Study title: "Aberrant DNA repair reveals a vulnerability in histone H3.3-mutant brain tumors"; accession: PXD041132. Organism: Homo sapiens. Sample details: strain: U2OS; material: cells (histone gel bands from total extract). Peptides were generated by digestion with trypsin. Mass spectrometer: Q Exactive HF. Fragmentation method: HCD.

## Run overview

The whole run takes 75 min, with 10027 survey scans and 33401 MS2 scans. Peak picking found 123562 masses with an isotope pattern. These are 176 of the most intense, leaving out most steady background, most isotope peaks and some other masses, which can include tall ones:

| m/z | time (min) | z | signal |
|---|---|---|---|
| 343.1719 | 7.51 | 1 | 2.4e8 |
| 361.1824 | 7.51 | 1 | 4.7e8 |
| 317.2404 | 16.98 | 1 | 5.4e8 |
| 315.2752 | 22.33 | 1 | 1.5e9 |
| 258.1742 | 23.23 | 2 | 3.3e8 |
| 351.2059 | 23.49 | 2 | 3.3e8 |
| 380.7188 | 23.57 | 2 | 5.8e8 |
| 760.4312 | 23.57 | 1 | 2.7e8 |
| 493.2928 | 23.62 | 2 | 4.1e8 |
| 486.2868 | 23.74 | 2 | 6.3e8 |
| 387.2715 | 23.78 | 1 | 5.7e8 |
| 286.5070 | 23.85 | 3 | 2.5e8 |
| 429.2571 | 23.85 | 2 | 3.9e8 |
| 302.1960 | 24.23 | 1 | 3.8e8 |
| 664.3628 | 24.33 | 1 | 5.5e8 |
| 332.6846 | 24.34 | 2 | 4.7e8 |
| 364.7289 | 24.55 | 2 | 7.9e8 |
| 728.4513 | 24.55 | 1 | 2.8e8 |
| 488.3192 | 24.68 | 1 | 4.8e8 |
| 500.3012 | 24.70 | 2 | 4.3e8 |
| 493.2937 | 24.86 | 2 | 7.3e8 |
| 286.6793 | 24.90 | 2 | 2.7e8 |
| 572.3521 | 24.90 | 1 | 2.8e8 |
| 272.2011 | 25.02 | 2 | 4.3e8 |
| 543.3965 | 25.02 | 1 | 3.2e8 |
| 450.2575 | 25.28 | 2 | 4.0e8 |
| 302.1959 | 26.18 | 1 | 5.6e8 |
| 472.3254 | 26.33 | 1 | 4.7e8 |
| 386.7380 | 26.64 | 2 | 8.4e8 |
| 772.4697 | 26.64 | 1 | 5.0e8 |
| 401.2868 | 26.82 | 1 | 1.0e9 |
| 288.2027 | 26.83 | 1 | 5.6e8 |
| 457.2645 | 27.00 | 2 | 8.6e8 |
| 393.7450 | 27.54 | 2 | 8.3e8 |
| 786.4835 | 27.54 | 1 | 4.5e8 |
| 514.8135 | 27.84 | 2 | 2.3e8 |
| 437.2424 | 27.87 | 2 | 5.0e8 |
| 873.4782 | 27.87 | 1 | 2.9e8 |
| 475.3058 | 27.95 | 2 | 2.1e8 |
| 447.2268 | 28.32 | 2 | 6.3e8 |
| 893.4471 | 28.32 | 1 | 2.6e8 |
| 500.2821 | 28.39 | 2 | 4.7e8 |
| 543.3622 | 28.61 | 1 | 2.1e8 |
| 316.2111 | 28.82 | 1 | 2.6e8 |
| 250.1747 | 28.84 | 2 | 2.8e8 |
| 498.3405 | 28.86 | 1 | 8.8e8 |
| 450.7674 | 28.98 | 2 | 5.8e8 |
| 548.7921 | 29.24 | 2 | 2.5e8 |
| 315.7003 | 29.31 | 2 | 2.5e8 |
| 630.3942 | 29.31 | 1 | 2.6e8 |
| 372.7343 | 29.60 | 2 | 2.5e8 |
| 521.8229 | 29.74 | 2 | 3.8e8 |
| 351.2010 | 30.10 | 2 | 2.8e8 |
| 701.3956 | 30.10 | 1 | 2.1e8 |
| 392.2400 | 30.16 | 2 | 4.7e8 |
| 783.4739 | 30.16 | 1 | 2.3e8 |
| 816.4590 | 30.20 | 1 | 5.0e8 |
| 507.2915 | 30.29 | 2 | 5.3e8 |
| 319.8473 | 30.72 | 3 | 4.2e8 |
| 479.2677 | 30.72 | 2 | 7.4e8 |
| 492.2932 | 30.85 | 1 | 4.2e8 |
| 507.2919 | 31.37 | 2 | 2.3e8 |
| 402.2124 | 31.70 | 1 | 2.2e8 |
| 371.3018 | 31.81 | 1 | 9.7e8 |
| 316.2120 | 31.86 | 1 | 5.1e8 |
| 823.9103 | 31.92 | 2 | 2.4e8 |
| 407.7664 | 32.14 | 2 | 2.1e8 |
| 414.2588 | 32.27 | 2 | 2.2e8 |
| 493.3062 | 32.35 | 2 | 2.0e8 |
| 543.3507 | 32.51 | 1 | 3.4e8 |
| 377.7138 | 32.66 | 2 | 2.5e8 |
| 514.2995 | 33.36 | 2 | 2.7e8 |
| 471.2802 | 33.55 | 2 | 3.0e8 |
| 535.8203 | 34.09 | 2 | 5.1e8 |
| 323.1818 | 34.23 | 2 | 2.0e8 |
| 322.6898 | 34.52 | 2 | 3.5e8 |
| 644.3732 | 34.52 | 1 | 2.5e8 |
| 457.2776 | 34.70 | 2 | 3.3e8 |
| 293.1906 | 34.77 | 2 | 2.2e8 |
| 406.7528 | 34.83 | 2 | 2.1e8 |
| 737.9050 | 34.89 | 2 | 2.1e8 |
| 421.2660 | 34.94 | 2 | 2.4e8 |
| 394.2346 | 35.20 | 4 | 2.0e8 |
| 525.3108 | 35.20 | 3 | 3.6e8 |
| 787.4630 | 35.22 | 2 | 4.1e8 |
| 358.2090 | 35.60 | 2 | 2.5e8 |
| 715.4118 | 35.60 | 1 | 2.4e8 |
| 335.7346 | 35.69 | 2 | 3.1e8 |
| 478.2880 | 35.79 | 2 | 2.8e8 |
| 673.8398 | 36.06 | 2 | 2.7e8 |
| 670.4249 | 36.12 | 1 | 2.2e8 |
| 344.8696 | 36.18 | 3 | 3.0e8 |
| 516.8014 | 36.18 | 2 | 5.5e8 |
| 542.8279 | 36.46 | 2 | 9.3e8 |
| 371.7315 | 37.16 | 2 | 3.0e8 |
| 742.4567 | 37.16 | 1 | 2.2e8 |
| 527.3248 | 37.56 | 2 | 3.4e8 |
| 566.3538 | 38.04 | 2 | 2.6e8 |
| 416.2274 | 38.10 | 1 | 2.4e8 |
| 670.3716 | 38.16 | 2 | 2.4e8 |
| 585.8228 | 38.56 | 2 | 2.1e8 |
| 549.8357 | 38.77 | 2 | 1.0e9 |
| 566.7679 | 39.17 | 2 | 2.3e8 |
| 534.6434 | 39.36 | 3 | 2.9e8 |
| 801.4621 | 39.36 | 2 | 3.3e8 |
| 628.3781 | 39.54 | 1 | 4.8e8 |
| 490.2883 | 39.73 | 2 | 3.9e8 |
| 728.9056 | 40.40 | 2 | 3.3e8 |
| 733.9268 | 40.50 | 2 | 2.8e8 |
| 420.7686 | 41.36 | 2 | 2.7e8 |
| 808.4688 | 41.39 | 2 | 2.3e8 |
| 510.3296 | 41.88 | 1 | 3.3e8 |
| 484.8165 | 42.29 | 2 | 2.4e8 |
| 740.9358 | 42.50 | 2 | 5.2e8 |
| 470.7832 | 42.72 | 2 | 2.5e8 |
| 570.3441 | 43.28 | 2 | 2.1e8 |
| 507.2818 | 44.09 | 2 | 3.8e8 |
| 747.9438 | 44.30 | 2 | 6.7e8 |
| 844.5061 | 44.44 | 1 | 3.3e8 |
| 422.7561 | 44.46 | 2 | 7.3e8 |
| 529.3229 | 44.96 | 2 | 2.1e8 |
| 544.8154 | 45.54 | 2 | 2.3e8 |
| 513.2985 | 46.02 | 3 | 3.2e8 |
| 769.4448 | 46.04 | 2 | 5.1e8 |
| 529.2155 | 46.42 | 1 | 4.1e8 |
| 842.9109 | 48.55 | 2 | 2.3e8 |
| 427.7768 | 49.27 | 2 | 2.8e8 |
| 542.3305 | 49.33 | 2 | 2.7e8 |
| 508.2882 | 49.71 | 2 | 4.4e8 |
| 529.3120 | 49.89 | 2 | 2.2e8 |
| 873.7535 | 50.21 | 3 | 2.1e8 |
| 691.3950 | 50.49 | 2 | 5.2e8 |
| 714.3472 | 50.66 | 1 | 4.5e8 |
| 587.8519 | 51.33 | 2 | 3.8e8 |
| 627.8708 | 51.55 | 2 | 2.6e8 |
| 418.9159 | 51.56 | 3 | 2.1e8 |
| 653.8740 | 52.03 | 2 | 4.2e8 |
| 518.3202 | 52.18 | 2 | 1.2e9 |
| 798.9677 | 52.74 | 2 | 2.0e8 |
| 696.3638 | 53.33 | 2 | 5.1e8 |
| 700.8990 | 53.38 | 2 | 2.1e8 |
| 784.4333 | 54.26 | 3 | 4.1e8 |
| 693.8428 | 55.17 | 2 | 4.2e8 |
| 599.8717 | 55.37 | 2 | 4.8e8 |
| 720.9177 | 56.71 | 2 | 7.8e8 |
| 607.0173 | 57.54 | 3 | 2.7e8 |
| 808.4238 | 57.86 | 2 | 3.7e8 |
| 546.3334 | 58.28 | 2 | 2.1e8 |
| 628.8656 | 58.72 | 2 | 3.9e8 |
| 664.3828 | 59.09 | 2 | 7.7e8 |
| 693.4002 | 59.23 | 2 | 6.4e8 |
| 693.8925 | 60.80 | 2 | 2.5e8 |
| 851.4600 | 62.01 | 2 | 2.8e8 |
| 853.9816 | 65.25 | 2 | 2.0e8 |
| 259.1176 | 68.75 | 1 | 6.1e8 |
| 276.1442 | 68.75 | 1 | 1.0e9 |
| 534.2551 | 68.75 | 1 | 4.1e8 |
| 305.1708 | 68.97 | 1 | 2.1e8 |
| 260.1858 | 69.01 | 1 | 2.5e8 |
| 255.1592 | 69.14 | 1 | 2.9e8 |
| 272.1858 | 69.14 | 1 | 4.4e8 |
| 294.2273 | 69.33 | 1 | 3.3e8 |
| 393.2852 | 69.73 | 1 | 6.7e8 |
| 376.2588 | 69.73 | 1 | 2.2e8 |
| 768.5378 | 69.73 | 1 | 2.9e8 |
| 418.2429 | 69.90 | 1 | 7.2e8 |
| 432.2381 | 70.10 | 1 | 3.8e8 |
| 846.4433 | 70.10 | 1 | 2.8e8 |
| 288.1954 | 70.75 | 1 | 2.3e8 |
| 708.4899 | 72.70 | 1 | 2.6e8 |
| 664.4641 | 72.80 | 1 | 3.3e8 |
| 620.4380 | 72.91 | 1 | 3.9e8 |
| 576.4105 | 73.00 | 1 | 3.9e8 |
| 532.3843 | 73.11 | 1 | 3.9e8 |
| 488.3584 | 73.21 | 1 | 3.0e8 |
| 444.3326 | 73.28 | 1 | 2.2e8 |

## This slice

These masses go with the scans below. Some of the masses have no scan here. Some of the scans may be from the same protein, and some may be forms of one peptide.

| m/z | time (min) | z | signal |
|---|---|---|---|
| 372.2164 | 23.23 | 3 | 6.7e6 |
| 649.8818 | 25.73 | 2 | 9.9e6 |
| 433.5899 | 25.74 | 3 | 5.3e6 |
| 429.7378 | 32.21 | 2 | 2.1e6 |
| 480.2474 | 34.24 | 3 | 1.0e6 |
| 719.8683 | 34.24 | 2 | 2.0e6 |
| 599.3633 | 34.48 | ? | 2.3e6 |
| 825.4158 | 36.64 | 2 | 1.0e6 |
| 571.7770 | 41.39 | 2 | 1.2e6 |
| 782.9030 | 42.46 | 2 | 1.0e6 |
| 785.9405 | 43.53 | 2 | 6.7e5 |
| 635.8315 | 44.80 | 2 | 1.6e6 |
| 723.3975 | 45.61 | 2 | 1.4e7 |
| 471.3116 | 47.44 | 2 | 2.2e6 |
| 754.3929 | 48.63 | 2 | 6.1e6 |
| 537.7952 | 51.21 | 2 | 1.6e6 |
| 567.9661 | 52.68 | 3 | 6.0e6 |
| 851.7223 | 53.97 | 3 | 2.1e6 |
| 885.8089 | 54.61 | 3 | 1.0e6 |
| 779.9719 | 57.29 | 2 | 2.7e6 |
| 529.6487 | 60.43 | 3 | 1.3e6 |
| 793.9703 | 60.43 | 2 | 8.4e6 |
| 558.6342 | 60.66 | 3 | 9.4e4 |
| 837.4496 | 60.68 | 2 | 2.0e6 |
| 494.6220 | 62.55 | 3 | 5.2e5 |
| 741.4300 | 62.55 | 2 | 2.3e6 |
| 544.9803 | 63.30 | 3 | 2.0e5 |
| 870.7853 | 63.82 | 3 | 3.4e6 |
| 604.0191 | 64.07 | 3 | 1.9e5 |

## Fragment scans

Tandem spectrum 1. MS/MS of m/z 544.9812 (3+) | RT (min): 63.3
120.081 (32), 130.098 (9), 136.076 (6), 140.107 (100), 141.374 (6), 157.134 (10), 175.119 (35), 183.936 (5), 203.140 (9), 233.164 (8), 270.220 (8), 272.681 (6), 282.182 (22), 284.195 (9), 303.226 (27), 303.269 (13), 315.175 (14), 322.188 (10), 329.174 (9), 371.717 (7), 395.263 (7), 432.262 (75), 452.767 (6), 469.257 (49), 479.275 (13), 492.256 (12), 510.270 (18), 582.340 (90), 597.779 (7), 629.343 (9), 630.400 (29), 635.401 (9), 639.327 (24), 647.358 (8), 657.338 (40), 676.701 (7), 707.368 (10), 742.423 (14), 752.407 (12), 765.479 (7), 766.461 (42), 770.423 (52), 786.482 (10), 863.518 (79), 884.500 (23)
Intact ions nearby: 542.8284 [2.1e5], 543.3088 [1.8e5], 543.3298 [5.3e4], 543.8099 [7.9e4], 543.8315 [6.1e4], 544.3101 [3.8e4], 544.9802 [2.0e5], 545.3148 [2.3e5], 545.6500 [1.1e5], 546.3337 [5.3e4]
Ranking:
  K[+56.0262]SHTFLPK[+56.0262]IFFR	70%
  [+56.0262]-KSHTFLPK[+56.0262]IFFR	15%
Labelled peaks, assuming the first:
- 120.08: immonium F
- 157.13: a1
- 175.12: y1
- 282.18: internal PK[+56.0262]
- 322.19: y2
- 329.17: b5++
- 432.26: y6++
- 469.26: y3
- 492.26: b4-H2O
- 510.27: b4
- 582.34: y4
- 629.34: a5
- 639.33: b5-H2O
- 657.34: b5
- 742.42: a6
- 752.41: b6-H2O
- 766.46: y5
- 770.42: b6
- 863.52: y6

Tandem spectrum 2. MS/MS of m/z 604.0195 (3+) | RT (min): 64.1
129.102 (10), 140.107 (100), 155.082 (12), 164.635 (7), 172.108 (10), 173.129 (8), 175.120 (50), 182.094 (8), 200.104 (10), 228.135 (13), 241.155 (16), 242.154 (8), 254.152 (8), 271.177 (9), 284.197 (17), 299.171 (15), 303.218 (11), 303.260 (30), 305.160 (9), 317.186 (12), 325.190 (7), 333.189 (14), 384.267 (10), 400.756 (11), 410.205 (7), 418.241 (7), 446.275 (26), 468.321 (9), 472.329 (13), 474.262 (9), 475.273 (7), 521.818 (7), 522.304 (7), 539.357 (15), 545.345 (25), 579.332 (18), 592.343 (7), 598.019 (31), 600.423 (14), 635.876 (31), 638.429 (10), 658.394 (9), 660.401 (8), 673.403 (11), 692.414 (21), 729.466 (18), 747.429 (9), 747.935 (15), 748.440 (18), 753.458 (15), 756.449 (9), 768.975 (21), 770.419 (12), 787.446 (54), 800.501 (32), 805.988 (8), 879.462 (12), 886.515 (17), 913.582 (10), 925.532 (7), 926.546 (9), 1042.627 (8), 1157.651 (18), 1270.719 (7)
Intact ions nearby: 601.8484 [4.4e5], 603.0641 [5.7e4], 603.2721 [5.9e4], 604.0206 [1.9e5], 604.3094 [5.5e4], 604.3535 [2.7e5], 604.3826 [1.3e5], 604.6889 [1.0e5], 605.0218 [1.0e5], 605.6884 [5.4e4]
Ranking:
  QAVQILDELAEKLK[+56.0262]R	55%
  QAVQILDELAEK[+56.0262]LKR	15%
Labelled peaks, assuming the first:
- 172.11: a2
- 175.12: y1
- 182.09: b2-H2O
- 200.10: b2
- 228.14: internal VQ
- 271.18: a3
- 299.17: b3
- 400.76: y6++
- 410.21: b4-NH3
- 472.33: y3
- 521.82: y8++
- 522.30: b5-H2O
- 579.33: y9++
- 598.02: parent-H2O+++
- 600.42: y4
- 635.88: y10++
- 692.41: y11++
- 729.47: y5
- 747.43: y12-H2O++
- 747.94: y12-NH3++
- 748.44: y12-NH3++ iso1
- 756.45: y12++
- 800.50: y6
- 805.99: y13++
- 879.46: b8-H2O
- 913.58: y7
- 1042.63: y8
- 1157.65: y9
- 1270.72: y10

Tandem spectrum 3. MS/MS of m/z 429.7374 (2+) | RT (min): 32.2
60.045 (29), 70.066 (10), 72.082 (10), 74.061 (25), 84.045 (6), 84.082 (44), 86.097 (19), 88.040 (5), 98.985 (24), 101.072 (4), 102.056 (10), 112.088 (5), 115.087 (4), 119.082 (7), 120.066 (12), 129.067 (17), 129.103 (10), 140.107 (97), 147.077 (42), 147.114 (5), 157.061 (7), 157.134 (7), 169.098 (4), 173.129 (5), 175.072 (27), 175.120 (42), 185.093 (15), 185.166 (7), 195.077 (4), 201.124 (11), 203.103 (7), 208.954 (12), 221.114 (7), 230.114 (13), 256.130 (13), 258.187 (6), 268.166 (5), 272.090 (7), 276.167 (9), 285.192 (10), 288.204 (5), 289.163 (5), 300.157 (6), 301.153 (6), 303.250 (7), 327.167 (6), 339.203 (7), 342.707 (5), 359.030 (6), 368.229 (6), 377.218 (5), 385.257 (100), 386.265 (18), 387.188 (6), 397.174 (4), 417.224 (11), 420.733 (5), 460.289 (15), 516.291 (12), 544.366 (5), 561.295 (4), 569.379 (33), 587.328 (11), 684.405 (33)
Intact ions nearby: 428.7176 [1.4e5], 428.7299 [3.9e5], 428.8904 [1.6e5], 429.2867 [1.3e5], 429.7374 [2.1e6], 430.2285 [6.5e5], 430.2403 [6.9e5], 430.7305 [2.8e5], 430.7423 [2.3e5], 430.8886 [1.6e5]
Ranking:
  SSDK[+56.0262]PIR	90%
Labelled peaks:
- 60.05: a1
- 70.07: immonium P
- 86.10: immonium L/I
- 88.04: immonium D
- 112.09: immonium R-NH3
- 147.08: a2
- 157.06: b2-H2O
- 175.07: b2
- 175.12: y1
- 272.09: b3-H2O
- 285.19: y4++
- 288.20: y2
- 300.16: internal DK[+56.0262]
- 342.71: y5++
- 368.23: y3-NH3
- 377.22: y6-H2O++
- 385.26: y3
- 387.19: internal SDK[+56.0262]
- 420.73: parent-H2O++
- 569.38: y4
- 684.41: y5

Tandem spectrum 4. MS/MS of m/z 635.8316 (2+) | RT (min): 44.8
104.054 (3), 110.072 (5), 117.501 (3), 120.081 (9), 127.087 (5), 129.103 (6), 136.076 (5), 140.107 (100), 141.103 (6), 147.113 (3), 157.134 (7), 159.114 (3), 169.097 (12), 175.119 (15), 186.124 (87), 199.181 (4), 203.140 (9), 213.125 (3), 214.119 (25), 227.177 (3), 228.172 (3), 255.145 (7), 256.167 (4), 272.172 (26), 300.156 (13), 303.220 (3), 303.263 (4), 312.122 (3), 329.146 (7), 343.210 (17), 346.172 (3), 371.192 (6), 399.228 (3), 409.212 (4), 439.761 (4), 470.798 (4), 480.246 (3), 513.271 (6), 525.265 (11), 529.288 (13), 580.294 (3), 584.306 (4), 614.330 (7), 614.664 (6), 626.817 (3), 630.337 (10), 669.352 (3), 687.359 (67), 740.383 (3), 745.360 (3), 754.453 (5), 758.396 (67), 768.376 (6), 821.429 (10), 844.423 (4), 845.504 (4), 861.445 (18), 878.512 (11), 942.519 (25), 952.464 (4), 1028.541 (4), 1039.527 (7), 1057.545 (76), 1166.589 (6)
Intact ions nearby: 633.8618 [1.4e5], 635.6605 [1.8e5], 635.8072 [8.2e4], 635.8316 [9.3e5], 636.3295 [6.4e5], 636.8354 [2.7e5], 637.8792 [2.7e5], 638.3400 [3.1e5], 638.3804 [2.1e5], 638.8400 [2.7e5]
Ranking:
  NVDK[+56.0262]AGTWAPR	90%
Labelled peaks:
- 141.10: internal AP-CO
- 169.10: internal AP
- 175.12: y1
- 186.12: a2
- 214.12: b2
- 228.17: internal K[+56.0262]A-CO
- 255.15: y2-NH3
- 256.17: internal K[+56.0262]A
- 272.17: y2
- 300.16: internal DK[+56.0262]
- 312.12: b3-NH3
- 329.15: b3
- 343.21: y3
- 371.19: y7-NH3++
- 399.23: internal VDK[+56.0262]
- 513.27: b4
- 529.29: y4
- 584.31: b5
- 630.34: y5
- 669.35: y6-H2O
- 687.36: y6
- 740.38: y7-H2O
- 758.40: y7
- 942.52: y8
- 1039.53: y9-H2O
- 1057.55: y9

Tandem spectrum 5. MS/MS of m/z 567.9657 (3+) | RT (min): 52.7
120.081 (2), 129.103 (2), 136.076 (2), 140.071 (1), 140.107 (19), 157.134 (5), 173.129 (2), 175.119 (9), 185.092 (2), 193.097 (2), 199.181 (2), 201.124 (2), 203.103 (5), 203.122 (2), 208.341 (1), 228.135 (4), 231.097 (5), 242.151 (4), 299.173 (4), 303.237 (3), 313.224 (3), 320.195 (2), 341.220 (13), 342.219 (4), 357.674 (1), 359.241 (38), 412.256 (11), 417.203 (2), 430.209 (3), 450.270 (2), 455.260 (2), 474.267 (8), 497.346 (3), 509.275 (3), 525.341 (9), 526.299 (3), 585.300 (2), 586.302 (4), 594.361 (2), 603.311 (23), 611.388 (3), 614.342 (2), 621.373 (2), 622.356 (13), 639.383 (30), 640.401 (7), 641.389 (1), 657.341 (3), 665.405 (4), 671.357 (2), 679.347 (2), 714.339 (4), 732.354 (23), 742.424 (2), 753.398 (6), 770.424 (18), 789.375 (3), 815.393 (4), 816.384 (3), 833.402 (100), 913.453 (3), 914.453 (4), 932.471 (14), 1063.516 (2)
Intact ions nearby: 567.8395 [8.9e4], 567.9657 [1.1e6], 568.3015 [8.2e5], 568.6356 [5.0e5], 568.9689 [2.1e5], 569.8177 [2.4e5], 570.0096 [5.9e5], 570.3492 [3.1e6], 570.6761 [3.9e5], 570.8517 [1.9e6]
Ranking:
  [+56.0262]-KGVAINMVTEEDK[+56.0262]R	60%
  K[+56.0262]GVAINMVTEEDK[+56.0262]R	25%
Labelled peaks, assuming the first:
- 157.13: a1
- 173.13: internal VT-CO
- 175.12: y1
- 201.12: internal VT
- 203.10: internal TE-CO
- 228.14: internal IN
- 231.10: internal TE
- 242.15: b2
- 299.17: internal AIN
- 313.22: a3
- 320.20: b6++
- 341.22: b3
- 357.67: y5-H2O++
- 359.24: y2
- 412.26: b4
- 417.20: y6++
- 430.21: internal AINM
- 474.27: y3
- 497.35: a5
- 525.34: b5
- 585.30: y4-H2O
- 603.31: y4
- 611.39: a6
- 621.37: b6-H2O
- 622.36: b6-NH3
- 639.38: b6
- 714.34: y5-H2O
- 732.35: y5
- 742.42: a7
- 753.40: b7-NH3
- 770.42: b7
- 815.39: y6-H2O
- 833.40: y6
- 914.45: y7-H2O
- 932.47: y7
- 1063.52: y8

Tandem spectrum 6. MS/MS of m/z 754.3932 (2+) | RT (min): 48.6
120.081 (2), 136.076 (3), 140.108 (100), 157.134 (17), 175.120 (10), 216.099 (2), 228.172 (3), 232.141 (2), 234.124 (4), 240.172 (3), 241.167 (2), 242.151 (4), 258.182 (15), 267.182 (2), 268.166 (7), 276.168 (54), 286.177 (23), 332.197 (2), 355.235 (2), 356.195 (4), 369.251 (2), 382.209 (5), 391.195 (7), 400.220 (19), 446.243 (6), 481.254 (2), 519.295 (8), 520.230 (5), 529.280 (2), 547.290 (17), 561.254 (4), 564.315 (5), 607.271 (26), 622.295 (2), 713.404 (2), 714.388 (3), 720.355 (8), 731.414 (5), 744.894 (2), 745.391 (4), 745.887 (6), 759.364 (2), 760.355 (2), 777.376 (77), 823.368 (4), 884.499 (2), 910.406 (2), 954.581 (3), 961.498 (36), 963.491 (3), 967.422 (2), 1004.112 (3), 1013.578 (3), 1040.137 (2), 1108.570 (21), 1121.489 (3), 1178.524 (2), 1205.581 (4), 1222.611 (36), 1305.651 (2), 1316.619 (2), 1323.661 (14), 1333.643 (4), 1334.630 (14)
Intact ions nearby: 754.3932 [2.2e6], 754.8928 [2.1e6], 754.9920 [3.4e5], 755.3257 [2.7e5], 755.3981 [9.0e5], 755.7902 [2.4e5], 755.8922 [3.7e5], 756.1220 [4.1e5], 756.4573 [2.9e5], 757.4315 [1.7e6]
Ranking:
  K[+56.0262]TNFK[+56.0262]GLSEDTR	90%
Labelled peaks:
- 120.08: immonium F
- 157.13: a1
- 175.12: y1
- 216.10: internal TN
- 242.15: internal K[+56.0262]G
- 258.18: a2
- 268.17: b2-H2O
- 276.17: y2
- 286.18: b2
- 332.20: internal FK[+56.0262]
- 355.24: internal K[+56.0262]GL
- 382.21: b3-H2O
- 391.20: y3
- 400.22: b3
- 446.24: internal NFK[+56.0262]
- 481.25: y8++
- 519.30: a4
- 529.28: b4-H2O
- 547.29: b4
- 607.27: y5
- 713.40: b5-H2O
- 714.39: b5-NH3
- 720.36: y6
- 731.41: b5
- 745.39: parent-H2O++
- 745.89: parent-NH3++
- 759.36: y7-H2O
- 760.36: y7-NH3
- 777.38: y7
- 884.50: b7-NH3
- 961.50: y8
- 1108.57: y9
- 1205.58: y10-NH3
- 1222.61: y10
- 1305.65: y11-H2O
- 1323.66: y11

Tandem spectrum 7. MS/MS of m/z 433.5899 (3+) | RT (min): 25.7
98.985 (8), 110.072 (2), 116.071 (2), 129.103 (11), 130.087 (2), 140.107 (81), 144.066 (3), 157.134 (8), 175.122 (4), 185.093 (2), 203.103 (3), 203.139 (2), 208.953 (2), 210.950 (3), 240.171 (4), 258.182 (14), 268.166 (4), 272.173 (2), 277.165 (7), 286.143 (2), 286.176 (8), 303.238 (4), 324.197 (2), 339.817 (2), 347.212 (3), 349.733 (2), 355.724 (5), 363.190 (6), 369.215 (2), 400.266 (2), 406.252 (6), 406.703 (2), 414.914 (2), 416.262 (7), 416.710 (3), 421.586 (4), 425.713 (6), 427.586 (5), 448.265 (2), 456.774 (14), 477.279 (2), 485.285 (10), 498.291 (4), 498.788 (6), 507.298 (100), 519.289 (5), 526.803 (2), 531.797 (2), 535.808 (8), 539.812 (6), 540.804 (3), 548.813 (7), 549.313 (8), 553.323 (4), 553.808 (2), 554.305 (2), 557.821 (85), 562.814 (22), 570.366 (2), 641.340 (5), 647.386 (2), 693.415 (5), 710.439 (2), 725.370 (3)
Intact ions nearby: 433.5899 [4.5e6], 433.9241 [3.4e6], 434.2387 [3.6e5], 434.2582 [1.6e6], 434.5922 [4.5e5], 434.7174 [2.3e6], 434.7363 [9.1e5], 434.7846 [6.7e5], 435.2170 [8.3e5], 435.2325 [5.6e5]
Ranking:
  K[+56.0262]TTTTPGRKPR	90%
Labelled peaks:
- 157.13: a1
- 175.12: y1
- 185.09: internal TT-H2O
- 203.10: internal TT
- 258.18: a2
- 268.17: b2-H2O
- 272.17: y2
- 286.18: b2
- 347.21: y6-NH3++
- 355.72: y6++
- 363.19: b7-H2O++
- 369.22: b3-H2O
- 400.27: y3
- 406.25: y7++
- 427.59: parent-H2O+++
- 448.27: y8-NH3++
- 456.77: y8++
- 498.29: y9-H2O++
- 498.79: y9-NH3++
- 507.30: y9++
- 548.81: y10-H2O++
- 549.31: y10-NH3++
- 554.31: b10-NH3++
- 557.82: y10++
- 693.42: y6-NH3
- 710.44: y6

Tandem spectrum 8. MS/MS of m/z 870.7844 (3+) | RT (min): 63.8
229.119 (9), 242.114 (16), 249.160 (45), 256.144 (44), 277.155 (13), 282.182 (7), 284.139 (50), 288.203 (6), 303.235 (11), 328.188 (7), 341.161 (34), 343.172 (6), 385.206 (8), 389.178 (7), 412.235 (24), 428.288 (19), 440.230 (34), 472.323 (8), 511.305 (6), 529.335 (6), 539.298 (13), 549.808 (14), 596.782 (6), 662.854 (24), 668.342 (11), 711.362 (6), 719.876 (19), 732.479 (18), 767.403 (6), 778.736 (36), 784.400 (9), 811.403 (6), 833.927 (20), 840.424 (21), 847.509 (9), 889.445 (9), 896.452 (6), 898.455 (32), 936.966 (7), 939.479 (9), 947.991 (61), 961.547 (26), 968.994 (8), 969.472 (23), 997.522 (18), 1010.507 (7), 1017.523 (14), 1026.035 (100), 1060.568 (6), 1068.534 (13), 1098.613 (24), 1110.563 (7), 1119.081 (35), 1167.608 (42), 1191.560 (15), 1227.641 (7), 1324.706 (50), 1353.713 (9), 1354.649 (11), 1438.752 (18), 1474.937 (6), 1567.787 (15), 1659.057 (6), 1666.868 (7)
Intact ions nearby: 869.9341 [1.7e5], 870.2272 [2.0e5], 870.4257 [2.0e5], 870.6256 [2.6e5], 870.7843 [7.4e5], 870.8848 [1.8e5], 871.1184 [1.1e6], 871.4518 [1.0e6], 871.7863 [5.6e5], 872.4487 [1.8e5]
Ranking:
  LYPWGVVEVENPEHNDFLK[+56.0262]LR	90%
Labelled peaks:
- 229.12: internal VE
- 249.16: a2
- 256.14: internal PW-CO
- 277.16: b2
- 284.14: internal PW
- 288.20: y2
- 328.19: internal VVE
- 341.16: internal PWG
- 440.23: internal PWGV
- 472.32: y3
- 539.30: internal PWGVV
- 549.81: y8++
- 662.85: y10++
- 668.34: internal PWGVVE
- 711.36: y11-NH3++
- 719.88: y11++
- 732.48: y5
- 778.74: y19+++
- 784.40: y12++
- 833.93: y13++
- 847.51: y6
- 889.45: y14-H2O++
- 898.46: y14++
- 939.48: y15-NH3++
- 947.99: y15++
- 961.55: y7
- 997.52: y16++
- 1017.52: y17-NH3++
- 1026.04: y17++
- 1098.61: y8
- 1110.56: y18-NH3++
- 1119.08: y18++
- 1167.61: y19++
- 1227.64: y9
- 1324.71: y10
- 1438.75: y11
- 1567.79: y12
- 1666.87: y13

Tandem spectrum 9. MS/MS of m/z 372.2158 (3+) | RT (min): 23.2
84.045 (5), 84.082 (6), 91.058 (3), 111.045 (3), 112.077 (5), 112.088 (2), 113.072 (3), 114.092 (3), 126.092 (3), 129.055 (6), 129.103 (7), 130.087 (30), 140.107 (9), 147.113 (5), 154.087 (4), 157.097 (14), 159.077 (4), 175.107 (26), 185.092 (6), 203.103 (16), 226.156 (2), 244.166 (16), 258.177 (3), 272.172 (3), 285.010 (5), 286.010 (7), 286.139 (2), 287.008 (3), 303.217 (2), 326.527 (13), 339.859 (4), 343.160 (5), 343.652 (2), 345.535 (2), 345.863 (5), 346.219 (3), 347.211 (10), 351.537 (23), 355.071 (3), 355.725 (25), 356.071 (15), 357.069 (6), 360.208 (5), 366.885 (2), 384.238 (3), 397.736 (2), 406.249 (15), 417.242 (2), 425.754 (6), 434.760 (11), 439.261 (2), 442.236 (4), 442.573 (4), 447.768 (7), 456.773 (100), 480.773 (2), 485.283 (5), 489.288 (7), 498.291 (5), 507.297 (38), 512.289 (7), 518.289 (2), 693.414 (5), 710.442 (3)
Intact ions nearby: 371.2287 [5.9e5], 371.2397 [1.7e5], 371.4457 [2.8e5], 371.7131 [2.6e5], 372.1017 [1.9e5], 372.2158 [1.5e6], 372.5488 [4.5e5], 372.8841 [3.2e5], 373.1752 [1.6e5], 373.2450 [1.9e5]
Compared with scan 7, the neutral mass is about 184.12 Da lighter. The peaks in common include that scan's y2, y6, y6++, y7++, y8++ and y9++.
Ranking:
  TTTTPGRKPR	99%
Labelled peaks:
- 84.08: immonium K-NH3
- 112.09: immonium R-NH3
- 175.11: a2
- 185.09: b2-H2O
- 203.10: b2
- 226.16: internal KP
- 272.17: y2
- 286.14: b3-H2O
- 347.21: y6-NH3++
- 355.73: y6++
- 397.74: y7-NH3++
- 406.25: y7++
- 447.77: y8-H2O++
- 456.77: y8++
- 498.29: y9-H2O++
- 507.30: y9++
- 693.41: y6-NH3
- 710.44: y6

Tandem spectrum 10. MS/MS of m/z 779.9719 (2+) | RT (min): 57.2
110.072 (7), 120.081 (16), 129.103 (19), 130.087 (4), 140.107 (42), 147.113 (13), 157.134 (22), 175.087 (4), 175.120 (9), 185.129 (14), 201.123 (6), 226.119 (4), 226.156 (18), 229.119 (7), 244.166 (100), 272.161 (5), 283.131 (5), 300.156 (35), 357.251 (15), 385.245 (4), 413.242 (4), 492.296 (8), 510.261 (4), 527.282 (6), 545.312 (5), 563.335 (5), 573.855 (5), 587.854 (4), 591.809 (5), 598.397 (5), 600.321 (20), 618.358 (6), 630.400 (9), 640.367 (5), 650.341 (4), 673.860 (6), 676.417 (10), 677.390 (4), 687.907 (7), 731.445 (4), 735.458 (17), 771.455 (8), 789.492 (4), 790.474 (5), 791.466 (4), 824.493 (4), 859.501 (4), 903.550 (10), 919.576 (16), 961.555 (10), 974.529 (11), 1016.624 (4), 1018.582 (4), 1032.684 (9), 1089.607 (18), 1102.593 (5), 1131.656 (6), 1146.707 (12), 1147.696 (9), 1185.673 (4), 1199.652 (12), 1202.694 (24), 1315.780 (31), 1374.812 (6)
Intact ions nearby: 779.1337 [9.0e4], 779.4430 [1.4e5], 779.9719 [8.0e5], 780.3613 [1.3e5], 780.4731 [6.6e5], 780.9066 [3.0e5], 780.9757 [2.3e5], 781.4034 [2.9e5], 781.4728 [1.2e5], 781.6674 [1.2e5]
Ranking:
  ALDLNLK[+56.0262]HQILPK	90%
Labelled peaks:
- 110.07: immonium H
- 129.10: y1-H2O
- 130.09: y1-NH3
- 147.11: y1
- 157.13: a2
- 185.13: b2
- 201.12: internal LD-CO
- 226.16: y2-H2O
- 229.12: internal LD
- 244.17: y2
- 272.16: a3
- 300.16: b3
- 357.25: y3
- 385.25: a4
- 413.24: b4
- 492.30: internal HQIL
- 510.26: b5-NH3
- 527.28: b5
- 545.31: b9++
- 563.34: internal LK[+56.0262]HQ
- 573.86: y9++
- 598.40: y5
- 630.40: y10++
- 640.37: b6
- 687.91: y11++
- 735.46: y6
- 771.46: parent-NH3++
- 824.49: b7
- 919.58: y7
- 961.56: b8
- 1089.61: b9
- 1146.71: y9
- 1185.67: b10-NH3
- 1202.69: b10
- 1315.78: b11
- 1374.81: y11

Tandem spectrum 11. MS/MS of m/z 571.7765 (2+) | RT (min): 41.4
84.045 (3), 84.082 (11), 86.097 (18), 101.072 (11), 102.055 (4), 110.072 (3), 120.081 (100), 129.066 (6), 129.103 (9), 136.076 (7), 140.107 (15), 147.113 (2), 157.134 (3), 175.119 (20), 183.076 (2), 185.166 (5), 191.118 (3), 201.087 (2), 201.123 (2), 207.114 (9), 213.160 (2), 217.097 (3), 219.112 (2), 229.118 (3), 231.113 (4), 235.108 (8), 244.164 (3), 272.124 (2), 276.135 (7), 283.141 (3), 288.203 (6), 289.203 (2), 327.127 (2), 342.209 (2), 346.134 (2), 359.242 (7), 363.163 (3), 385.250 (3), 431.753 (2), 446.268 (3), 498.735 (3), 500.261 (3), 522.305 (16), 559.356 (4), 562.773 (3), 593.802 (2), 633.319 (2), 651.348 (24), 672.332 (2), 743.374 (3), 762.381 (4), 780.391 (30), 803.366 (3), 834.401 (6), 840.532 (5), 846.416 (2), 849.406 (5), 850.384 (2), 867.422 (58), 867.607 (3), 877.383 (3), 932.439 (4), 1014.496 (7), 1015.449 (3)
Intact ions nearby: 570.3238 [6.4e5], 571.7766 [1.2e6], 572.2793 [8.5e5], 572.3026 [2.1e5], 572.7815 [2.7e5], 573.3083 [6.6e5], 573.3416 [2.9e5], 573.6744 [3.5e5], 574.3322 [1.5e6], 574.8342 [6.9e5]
Ranking:
  GAFSEEYK[+56.0262]R	90%
Labelled peaks:
- 84.05: immonium E-H2O
- 101.07: a2
- 102.06: immonium E
- 120.08: immonium F
- 129.07: b2
- 136.08: immonium Y
- 175.12: y1
- 191.12: internal AF-CO
- 207.11: internal FS-CO
- 217.10: internal FS-H2O
- 219.11: internal AF
- 235.11: internal FS
- 276.14: b3
- 359.24: y2
- 522.31: y3
- 562.77: parent-H2O++
- 651.35: y4
- 762.38: y5-H2O
- 780.39: y5
- 849.41: y6-H2O
- 867.42: y6
- 1014.50: y7

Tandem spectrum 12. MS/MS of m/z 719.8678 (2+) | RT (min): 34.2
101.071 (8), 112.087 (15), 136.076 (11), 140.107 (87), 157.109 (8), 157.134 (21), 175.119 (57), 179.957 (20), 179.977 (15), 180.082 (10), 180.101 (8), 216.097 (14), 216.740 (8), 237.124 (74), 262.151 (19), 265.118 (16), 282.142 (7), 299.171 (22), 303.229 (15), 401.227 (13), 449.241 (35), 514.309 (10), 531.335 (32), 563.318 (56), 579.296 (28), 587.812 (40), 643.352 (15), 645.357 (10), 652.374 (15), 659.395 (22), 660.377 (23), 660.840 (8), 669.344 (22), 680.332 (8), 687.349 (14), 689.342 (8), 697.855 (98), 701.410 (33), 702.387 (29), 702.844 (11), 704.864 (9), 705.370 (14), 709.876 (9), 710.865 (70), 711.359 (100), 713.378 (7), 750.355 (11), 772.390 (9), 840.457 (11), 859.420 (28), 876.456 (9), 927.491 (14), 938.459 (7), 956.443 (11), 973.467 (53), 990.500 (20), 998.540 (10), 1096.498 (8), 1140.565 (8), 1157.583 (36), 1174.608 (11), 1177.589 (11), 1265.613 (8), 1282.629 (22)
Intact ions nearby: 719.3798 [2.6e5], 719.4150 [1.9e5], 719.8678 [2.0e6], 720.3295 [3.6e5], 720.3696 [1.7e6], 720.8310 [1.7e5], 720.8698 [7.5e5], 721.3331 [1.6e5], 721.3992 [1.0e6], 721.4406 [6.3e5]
Ranking:
  TYK[+56.0262]NSEELRSR	90%
Labelled peaks:
- 112.09: immonium R-NH3
- 136.08: immonium Y
- 157.11: y1-H2O
- 175.12: y1
- 237.12: a2
- 262.15: y2
- 265.12: b2
- 299.17: internal K[+56.0262]N
- 401.23: y3-NH3
- 449.24: b3
- 514.31: y4-NH3
- 531.34: y4
- 579.30: y9-NH3++
- 587.81: y9++
- 643.35: y5-NH3
- 660.38: y5
- 660.84: y10-NH3++
- 669.34: y10++
- 710.87: parent-H2O++
- 711.36: parent-NH3++
- 772.39: y6-NH3
- 859.42: y7-NH3
- 876.46: y7
- 973.47: y8-NH3
- 990.50: y8
- 1157.58: y9-NH3
- 1174.61: y9
- 1177.59: b9

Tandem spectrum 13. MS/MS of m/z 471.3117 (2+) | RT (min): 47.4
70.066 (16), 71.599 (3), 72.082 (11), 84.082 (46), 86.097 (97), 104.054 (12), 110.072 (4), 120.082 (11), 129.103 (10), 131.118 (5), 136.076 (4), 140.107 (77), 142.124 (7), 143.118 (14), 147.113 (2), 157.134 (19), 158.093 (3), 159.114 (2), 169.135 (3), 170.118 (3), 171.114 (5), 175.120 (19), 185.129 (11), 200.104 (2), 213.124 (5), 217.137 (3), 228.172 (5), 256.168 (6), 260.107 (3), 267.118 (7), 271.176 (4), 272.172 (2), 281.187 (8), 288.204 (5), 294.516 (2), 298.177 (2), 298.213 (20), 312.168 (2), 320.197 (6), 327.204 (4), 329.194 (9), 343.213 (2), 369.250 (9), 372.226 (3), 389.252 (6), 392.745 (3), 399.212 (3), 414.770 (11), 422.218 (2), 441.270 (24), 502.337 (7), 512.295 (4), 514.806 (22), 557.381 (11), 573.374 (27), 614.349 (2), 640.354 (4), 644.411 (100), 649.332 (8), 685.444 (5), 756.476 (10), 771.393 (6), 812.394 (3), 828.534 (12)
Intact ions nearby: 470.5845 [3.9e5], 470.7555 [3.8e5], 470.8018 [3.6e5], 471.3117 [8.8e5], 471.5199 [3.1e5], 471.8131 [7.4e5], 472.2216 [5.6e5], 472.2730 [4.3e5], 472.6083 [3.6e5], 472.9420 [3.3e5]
Ranking:
  LK[+56.0262]AAITIR	90%
Labelled peaks:
- 86.10: immonium L/I
- 157.13: internal AI-CO
- 158.09: y1-NH3
- 175.12: y1
- 185.13: internal AI
- 228.17: internal K[+56.0262]A-CO
- 256.17: internal K[+56.0262]A
- 271.18: y2-NH3
- 281.19: b2-NH3
- 288.20: y2
- 298.21: b2
- 327.20: internal K[+56.0262]AA
- 369.25: b3
- 372.23: y3-NH3
- 389.25: y3
- 414.77: y7++
- 502.34: y4
- 573.37: y5
- 644.41: y6
- 828.53: y7

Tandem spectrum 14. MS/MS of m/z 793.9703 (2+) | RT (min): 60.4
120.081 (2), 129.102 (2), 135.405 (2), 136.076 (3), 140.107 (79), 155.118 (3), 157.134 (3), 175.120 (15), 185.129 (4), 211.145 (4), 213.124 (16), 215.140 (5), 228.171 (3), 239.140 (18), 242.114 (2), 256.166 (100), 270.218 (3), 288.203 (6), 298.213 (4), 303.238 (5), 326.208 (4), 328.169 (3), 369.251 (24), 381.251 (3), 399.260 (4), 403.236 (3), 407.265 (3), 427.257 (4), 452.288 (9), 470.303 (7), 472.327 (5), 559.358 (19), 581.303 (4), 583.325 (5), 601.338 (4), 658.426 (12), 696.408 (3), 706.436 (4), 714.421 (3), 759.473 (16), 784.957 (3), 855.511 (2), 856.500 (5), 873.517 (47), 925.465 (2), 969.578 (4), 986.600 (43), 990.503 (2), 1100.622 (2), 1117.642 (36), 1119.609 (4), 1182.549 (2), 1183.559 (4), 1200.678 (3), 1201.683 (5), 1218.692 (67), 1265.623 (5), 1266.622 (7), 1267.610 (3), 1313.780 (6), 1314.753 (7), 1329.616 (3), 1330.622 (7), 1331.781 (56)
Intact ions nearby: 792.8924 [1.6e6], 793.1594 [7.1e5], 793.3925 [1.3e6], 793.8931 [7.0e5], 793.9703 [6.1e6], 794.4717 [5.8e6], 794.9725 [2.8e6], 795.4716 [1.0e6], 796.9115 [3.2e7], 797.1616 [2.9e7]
Ranking:
  AK[+56.0262]LTMLNTVSK[+56.0262]IR	90%
Labelled peaks:
- 175.12: y1
- 215.14: internal LT
- 228.17: a2
- 239.14: b2-NH3
- 256.17: b2
- 270.22: internal K[+56.0262]L-CO
- 288.20: y2
- 298.21: internal K[+56.0262]L
- 369.25: b3
- 381.25: internal K[+56.0262]LT-H2O
- 399.26: internal K[+56.0262]LT
- 452.29: b4-H2O
- 470.30: b4
- 472.33: y3
- 559.36: y4
- 583.33: b5-H2O
- 601.34: b5
- 658.43: y5
- 696.41: b6-H2O
- 714.42: b6
- 759.47: y6
- 784.96: parent-H2O++
- 855.51: y7-H2O
- 873.52: y7
- 969.58: y8-NH3
- 986.60: y8
- 1100.62: y9-NH3
- 1117.64: y9
- 1200.68: y10-H2O
- 1218.69: y10
- 1314.75: y11-NH3
- 1331.78: y11

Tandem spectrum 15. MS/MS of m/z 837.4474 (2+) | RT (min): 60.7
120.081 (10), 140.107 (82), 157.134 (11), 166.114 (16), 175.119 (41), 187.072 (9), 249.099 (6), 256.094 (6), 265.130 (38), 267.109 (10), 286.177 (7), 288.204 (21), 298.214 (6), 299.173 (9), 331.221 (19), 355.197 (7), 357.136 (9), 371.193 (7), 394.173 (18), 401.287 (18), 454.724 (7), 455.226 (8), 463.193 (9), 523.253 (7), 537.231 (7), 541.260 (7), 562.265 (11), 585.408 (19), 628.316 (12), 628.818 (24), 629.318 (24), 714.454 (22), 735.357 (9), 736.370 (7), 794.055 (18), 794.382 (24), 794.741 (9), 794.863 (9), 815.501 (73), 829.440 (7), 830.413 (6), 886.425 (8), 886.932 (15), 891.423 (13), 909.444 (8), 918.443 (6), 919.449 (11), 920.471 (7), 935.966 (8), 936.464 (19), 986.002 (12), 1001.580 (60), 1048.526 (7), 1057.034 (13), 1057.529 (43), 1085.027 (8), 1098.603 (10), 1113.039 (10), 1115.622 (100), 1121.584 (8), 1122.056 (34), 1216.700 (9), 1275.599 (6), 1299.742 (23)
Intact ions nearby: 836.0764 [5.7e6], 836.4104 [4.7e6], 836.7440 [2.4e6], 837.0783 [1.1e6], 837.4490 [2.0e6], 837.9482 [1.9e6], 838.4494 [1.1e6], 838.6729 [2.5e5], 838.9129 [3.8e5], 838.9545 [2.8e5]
Ranking:
  ADSTK[+56.0262]NWTEK[+56.0262]ILR	90%
Labelled peaks:
- 175.12: y1
- 187.07: b2
- 256.09: b3-H2O
- 288.20: y2
- 401.29: y3
- 541.26: b5-H2O
- 585.41: y4
- 714.45: y5
- 815.50: y6
- 1001.58: y7
- 1098.60: y8-NH3
- 1115.62: y8
- 1299.74: y9

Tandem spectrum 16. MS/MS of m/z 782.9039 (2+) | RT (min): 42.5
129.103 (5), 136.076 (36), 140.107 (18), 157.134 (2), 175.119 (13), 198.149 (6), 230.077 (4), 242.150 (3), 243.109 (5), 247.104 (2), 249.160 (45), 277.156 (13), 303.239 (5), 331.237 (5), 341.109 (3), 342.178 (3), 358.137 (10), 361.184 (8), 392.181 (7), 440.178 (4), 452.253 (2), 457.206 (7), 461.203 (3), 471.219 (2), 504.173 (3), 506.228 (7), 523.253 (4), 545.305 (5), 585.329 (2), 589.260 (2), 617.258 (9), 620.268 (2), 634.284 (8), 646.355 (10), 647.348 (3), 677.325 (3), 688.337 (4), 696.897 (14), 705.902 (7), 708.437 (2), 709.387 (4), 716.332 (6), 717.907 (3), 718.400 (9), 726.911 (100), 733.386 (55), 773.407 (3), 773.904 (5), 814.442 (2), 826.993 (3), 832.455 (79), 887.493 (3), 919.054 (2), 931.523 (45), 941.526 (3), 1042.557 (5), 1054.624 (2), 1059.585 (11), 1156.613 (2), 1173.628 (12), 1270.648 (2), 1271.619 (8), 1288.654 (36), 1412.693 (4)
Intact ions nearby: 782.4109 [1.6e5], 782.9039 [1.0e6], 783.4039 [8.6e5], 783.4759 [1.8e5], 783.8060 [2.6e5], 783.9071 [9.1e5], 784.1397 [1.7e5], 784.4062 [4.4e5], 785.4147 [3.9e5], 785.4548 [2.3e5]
Ranking:
  YIDNQVVSTK[+56.0262]GER	90%
Labelled peaks:
- 136.08: immonium Y
- 175.12: y1
- 230.08: internal DN
- 242.15: internal K[+56.0262]G
- 243.11: internal NQ
- 249.16: a2
- 277.16: b2
- 342.18: internal NQV
- 358.14: internal DNQ
- 361.18: y3
- 392.18: b3
- 457.21: internal DNQV
- 471.22: internal IDNQ
- 506.23: b4
- 545.31: y4
- 617.26: b5-NH3
- 634.28: b5
- 646.36: y5
- 716.33: b6-NH3
- 733.39: y6
- 773.90: parent-H2O++
- 814.44: y7-H2O
- 832.46: y7
- 931.52: y8
- 1042.56: y9-NH3
- 1059.59: y9
- 1173.63: y10
- 1270.65: y11-H2O
- 1271.62: y11-NH3
- 1288.65: y11

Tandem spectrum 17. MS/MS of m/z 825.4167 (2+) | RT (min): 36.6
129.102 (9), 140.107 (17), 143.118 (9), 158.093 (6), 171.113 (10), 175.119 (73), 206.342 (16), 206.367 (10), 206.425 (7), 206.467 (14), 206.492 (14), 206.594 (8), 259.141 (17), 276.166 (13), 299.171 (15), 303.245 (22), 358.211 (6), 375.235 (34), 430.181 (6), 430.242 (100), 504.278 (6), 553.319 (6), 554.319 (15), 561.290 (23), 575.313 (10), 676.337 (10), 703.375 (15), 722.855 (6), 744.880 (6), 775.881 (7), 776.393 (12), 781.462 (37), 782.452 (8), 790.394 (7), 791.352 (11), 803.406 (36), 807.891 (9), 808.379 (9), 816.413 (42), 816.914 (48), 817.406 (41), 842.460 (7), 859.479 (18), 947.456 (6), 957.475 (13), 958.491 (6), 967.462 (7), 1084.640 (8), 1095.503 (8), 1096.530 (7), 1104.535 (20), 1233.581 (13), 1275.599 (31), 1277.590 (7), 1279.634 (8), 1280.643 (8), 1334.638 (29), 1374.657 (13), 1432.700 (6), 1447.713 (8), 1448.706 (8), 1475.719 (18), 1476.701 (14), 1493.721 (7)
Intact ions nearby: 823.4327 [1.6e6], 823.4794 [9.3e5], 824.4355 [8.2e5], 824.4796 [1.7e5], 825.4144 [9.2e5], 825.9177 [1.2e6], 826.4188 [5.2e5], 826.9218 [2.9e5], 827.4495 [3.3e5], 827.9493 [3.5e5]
Ranking:
  VAQTEFDRQAEVTR	99%
Labelled peaks:
- 143.12: a2
- 158.09: y1-NH3
- 171.11: b2
- 175.12: y1
- 259.14: y2-NH3
- 276.17: y2
- 299.17: b3
- 358.21: y3-NH3
- 375.24: y3
- 430.24: y7++
- 504.28: y4
- 561.29: y9++
- 575.31: y5
- 676.34: b6
- 703.38: y6
- 775.88: y13++
- 791.35: b7
- 816.41: parent-H2O++
- 816.91: parent-NH3++
- 842.46: y7-NH3
- 859.48: y7
- 947.46: b8
- 957.48: y8-NH3
- 1104.54: y9-NH3
- 1233.58: y10-NH3
- 1275.60: b11
- 1334.64: y11-NH3
- 1374.66: b12
- 1447.71: a13
- 1448.71: a13 iso1
- 1475.72: b13

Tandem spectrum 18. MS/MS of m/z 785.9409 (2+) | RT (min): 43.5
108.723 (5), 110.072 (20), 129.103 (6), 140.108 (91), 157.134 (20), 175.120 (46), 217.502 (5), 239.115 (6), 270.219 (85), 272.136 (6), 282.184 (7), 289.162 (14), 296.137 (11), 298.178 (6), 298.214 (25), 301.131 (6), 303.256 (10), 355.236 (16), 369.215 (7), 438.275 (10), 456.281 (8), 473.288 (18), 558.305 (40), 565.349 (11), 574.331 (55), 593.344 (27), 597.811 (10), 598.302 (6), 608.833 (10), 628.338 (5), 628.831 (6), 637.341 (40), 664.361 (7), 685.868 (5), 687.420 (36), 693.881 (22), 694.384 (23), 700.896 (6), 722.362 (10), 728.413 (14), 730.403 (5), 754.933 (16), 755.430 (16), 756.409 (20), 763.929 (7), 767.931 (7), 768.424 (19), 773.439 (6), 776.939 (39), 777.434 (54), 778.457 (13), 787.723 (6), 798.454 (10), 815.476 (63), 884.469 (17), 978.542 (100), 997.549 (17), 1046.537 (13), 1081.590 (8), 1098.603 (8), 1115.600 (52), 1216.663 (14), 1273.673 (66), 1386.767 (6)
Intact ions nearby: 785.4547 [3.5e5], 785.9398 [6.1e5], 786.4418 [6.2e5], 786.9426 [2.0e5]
Ranking:
  K[+56.0262]LGTHYQITK[+56.0262]NR	60%
  [+56.0262]-KLGTHYQITK[+56.0262]NR	30%
Labelled peaks, assuming the first:
- 110.07: immonium H
- 157.13: a1
- 175.12: y1
- 239.12: internal TH
- 270.22: a2
- 272.14: y2-NH3
- 289.16: y2
- 296.14: internal GTH
- 298.21: b2
- 301.13: internal HY
- 355.24: b3
- 438.28: b4-H2O
- 456.28: b4
- 473.29: y3
- 558.31: y8++
- 565.35: a5
- 574.33: y4
- 593.34: b5
- 608.83: y9++
- 628.34: y10-H2O++
- 628.83: y10-NH3++
- 637.34: y10++
- 687.42: y5
- 693.88: y11++
- 694.38: y11++ iso1
- 728.41: a6
- 756.41: b6
- 776.94: parent-H2O++
- 777.43: parent-NH3++
- 798.45: y6-NH3
- 815.48: y6
- 884.47: b7
- 978.54: y7
- 997.55: b8
- 1098.60: b9
- 1115.60: y8
- 1273.67: y10
- 1386.77: y11

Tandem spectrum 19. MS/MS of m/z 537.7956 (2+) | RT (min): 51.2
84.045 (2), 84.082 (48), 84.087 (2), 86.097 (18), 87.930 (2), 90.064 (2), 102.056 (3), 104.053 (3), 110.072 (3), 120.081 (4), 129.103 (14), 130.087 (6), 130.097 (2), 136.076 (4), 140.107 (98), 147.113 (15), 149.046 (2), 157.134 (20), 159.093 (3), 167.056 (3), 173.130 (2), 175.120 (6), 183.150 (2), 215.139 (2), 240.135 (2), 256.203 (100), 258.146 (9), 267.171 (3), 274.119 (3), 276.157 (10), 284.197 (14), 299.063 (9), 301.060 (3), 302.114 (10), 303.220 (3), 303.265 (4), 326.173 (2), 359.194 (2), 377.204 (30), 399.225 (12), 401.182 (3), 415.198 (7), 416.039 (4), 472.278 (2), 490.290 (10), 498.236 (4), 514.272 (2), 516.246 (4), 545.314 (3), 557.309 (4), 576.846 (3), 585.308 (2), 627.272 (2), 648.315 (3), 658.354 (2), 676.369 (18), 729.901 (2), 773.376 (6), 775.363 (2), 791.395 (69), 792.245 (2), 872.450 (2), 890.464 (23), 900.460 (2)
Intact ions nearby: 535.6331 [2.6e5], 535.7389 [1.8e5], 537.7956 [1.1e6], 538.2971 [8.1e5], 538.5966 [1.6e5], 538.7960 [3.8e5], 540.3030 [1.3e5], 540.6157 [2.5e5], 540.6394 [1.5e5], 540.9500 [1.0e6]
Ranking:
  K[+56.0262]VDWLTEK	90%
Labelled peaks:
- 84.05: immonium E-H2O
- 84.08: immonium K-NH3
- 86.10: immonium L/I
- 102.06: immonium E
- 129.10: y1-H2O
- 130.09: y1-NH3
- 147.11: y1
- 157.13: a1
- 159.09: immonium W
- 215.14: internal LT
- 256.20: a2
- 258.15: y2-H2O
- 267.17: b2-NH3
- 274.12: internal DW-CO
- 276.16: y2
- 284.20: b2
- 302.11: internal DW
- 359.19: y3-H2O
- 377.20: y3
- 399.23: b3
- 401.18: internal VDW
- 415.20: internal DWL
- 472.28: y4-H2O
- 490.29: y4
- 516.25: internal DWLT
- 557.31: a4
- 585.31: b4
- 658.35: y5-H2O
- 676.37: y5
- 791.40: y6
- 872.45: y7-H2O
- 890.46: y7

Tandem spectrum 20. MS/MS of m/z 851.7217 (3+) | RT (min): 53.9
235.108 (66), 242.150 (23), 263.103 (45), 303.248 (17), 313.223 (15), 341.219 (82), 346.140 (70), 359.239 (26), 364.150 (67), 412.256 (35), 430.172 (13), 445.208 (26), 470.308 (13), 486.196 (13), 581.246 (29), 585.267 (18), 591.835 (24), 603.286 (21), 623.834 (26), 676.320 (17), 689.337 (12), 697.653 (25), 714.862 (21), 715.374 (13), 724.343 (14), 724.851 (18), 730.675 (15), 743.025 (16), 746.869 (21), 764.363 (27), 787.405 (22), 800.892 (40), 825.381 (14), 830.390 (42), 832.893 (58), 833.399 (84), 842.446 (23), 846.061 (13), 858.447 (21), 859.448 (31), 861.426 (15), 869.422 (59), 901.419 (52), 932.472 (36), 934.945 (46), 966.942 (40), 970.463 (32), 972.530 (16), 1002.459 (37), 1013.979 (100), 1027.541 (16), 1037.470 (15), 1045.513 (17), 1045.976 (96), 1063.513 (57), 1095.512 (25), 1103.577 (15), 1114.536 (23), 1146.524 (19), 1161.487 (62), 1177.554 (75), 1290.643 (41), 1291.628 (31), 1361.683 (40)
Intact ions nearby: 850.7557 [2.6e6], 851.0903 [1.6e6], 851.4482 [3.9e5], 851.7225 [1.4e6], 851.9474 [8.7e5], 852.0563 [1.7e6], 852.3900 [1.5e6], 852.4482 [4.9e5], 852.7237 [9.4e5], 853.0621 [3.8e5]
Ranking:
  DFTVSAMHGDMDQK[+56.0262]ERDVIM[+15.9949]R	80%
Labelled peaks:
- 235.11: a2
- 263.10: b2
- 346.14: b3-H2O
- 364.15: b3
- 445.21: b4-H2O
- 470.31: y4-CH4SO
- 591.84: y9-CH4SO++
- 623.83: y9++
- 730.68: y18+++
- 746.87: y11++
- 764.36: y19+++
- 800.89: y13-CH4SO++
- 830.39: parent-CH4SO+++
- 832.89: y13++
- 833.40: y13++ iso1
- 869.42: y14-CH4SO++
- 901.42: y14++
- 934.95: y15-CH4SO++
- 966.94: y15++
- 970.46: y16-CH4SO++
- 1002.46: y16++
- 1013.98: y17-CH4SO++
- 1037.47: y17-NH3++
- 1045.98: y17++
- 1063.51: y18-CH4SO++
- 1095.51: y18++
- 1361.68: y10

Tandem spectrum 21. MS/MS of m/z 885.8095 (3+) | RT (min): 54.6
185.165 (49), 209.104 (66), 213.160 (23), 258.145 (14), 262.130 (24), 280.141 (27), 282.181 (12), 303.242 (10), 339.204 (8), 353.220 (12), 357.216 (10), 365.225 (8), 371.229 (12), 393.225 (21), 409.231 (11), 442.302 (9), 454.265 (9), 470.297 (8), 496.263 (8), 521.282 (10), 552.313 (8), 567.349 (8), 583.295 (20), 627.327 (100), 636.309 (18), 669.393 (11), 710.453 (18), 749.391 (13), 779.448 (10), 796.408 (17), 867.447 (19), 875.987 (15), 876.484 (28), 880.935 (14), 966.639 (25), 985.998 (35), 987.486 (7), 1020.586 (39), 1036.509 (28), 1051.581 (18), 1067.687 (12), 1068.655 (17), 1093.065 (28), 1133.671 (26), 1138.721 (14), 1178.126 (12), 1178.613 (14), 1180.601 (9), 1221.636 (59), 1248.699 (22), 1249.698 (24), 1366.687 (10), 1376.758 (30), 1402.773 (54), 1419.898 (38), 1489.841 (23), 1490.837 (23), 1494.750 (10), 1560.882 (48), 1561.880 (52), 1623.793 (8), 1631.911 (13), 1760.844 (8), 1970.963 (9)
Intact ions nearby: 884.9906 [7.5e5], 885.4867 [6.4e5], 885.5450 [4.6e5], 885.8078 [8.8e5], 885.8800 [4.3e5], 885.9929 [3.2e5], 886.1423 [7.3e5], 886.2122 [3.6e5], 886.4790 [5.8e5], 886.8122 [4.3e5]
Ranking:
  IVSGIITPIHEQWEK[+56.0262]ANVSSPHR via the M+1 peak	90%
Labelled peaks:
- 185.17: a2
- 213.16: b2
- 258.15: internal SGI
- 282.18: b3-H2O
- 339.20: b4-H2O
- 357.22: b4
- 371.23: internal SGII
- 409.23: y3
- 442.30: a5
- 470.30: b5
- 496.26: y4
- 583.30: y5
- 796.41: y7
- 867.45: y8
- 880.94: y14++
- 986.00: y16++
- 1036.51: y17++
- 1051.58: y9
- 1093.07: y18++
- 1178.13: y20++
- 1180.60: y10
- 1221.64: y21++
- 1366.69: y11
- 1494.75: y12
- 1623.79: y13
- 1760.84: y14
- 1970.96: y16

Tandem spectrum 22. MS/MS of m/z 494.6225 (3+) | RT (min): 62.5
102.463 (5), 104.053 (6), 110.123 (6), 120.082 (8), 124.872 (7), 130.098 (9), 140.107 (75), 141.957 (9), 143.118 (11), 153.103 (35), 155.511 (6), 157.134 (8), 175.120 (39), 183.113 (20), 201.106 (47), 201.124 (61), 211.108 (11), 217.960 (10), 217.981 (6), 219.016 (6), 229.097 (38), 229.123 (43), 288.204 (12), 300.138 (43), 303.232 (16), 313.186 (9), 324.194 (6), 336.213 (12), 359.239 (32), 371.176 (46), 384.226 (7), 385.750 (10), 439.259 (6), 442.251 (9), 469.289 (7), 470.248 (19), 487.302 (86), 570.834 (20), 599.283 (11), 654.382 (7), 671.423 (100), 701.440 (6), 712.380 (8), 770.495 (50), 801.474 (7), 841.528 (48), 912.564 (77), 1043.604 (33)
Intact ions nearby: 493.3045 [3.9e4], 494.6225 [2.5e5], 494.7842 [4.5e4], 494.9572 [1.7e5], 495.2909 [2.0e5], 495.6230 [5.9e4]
Ranking:
  EVIPMAAVK[+56.0262]QALR	90%
Labelled peaks:
- 104.05: immonium M
- 175.12: y1
- 201.12: a2
- 211.11: b2-H2O
- 229.12: b2
- 288.20: y2
- 300.14: internal PMA
- 313.19: internal K[+56.0262]Q
- 324.19: b3-H2O
- 336.21: y5++
- 359.24: y3
- 371.18: internal PMAA
- 384.23: internal K[+56.0262]QA
- 385.75: y6++
- 439.26: b4
- 469.29: y4-H2O
- 470.25: internal PMAAV
- 487.30: y4
- 570.83: y10++
- 654.38: b12++
- 671.42: y5
- 712.38: b7
- 770.50: y6
- 841.53: y7
- 912.56: y8
- 1043.60: y9

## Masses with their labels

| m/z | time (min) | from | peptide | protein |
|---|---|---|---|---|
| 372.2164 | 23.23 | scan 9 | TTTTPGRKPR | HMGA1 |
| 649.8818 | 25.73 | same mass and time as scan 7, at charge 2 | K[+56.0262]TTTTPGRKPR | HMGA1 |
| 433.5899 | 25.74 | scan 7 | K[+56.0262]TTTTPGRKPR | HMGA1 |
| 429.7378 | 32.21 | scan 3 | SSDK[+56.0262]PIR | SH3GL1 |
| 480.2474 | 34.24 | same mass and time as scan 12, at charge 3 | TYK[+56.0262]NSEELRSR | PSMF1 |
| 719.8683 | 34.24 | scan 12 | TYK[+56.0262]NSEELRSR | PSMF1 |
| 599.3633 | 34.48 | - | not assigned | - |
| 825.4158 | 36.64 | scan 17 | VAQTEFDRQAEVTR | SH3GLB2 |
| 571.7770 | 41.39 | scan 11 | GAFSEEYK[+56.0262]R | CNP |
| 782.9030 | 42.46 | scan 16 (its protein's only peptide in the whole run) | YIDNQVVSTK[+56.0262]GER | CUEDC2 (rests on one peptide) |
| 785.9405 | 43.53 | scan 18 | K[+56.0262]LGTHYQITK[+56.0262]NR (site uncertain) | POGLUT1 |
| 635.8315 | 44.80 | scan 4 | NVDK[+56.0262]AGTWAPR | MGAT2 |
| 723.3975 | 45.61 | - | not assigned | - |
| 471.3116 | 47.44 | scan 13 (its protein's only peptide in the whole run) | LK[+56.0262]AAITIR | ABCE1 (rests on one peptide) |
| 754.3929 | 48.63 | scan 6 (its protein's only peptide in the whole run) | K[+56.0262]TNFK[+56.0262]GLSEDTR | PHF6 (rests on one peptide) |
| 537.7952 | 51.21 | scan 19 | K[+56.0262]VDWLTEK | EIF4A1 (or a close relative) |
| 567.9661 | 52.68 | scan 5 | [+56.0262]-KGVAINMVTEEDK[+56.0262]R (site uncertain) | EIF4A1 |
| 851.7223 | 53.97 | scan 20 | DFTVSAMHGDMDQK[+56.0262]ERDVIM[+15.9949]R (uncertain) | EIF4A1, if the peptide is right |
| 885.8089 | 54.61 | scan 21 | IVSGIITPIHEQWEK[+56.0262]ANVSSPHR via the M+1 peak | PSMF1 |
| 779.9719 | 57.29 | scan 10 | ALDLNLK[+56.0262]HQILPK | UQCRB |
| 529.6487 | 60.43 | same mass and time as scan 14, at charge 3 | AK[+56.0262]LTMLNTVSK[+56.0262]IR | SH3GL1 |
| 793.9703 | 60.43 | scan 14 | AK[+56.0262]LTMLNTVSK[+56.0262]IR | SH3GL1 |
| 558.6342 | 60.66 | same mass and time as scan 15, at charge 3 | ADSTK[+56.0262]NWTEK[+56.0262]ILR | SH3GLB2 |
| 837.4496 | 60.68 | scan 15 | ADSTK[+56.0262]NWTEK[+56.0262]ILR | SH3GLB2 |
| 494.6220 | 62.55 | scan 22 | EVIPMAAVK[+56.0262]QALR | BCL2L1 |
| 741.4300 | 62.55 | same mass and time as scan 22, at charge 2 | EVIPMAAVK[+56.0262]QALR | BCL2L1 |
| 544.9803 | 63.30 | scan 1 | K[+56.0262]SHTFLPK[+56.0262]IFFR (site uncertain) | CNP |
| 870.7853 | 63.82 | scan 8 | LYPWGVVEVENPEHNDFLK[+56.0262]LR | SEPTIN2 |
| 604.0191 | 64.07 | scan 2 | QAVQILDELAEKLK[+56.0262]R (uncertain) | SH3GL1, if the peptide is right |

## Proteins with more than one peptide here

- Scans 1 and 11: 2 peptides of 2',3'-cyclic-nucleotide 3'-phosphodiesterase (CNP, P09543). These scans cover residues 8-19 and 94-102 of its 421 residues.
- Scans 3 and 14: 2 peptides of Endophilin-A2 (SH3GL1, Q99961). These scans cover residues 66-78 and 291-297 of its 368 residues. Scan 2 may belong here too.
- Scans 5 and 19: 2 peptides of Eukaryotic initiation factor 4A-I (EIF4A1, P60842). These scans cover residues 284-291 and 369-382 of its 406 residues. 1 of the peptides could also come from a close relative. Scan 20 may belong here too.
- Scans 7 and 9: 2 peptides of High mobility group protein HMG-I/HMG-Y (HMGA1, P17096). These scans cover residues 74-84 of its 107 residues.
- Scans 12 and 21: 2 peptides of Proteasome inhibitor PI31 subunit (PSMF1, Q92530). These scans cover residues 123-156 of its 271 residues.
- Scans 15 and 17: 2 peptides of Endophilin-B2 (SH3GLB2, Q9NR46). These scans cover residues 46-58 and 223-236 of its 395 residues.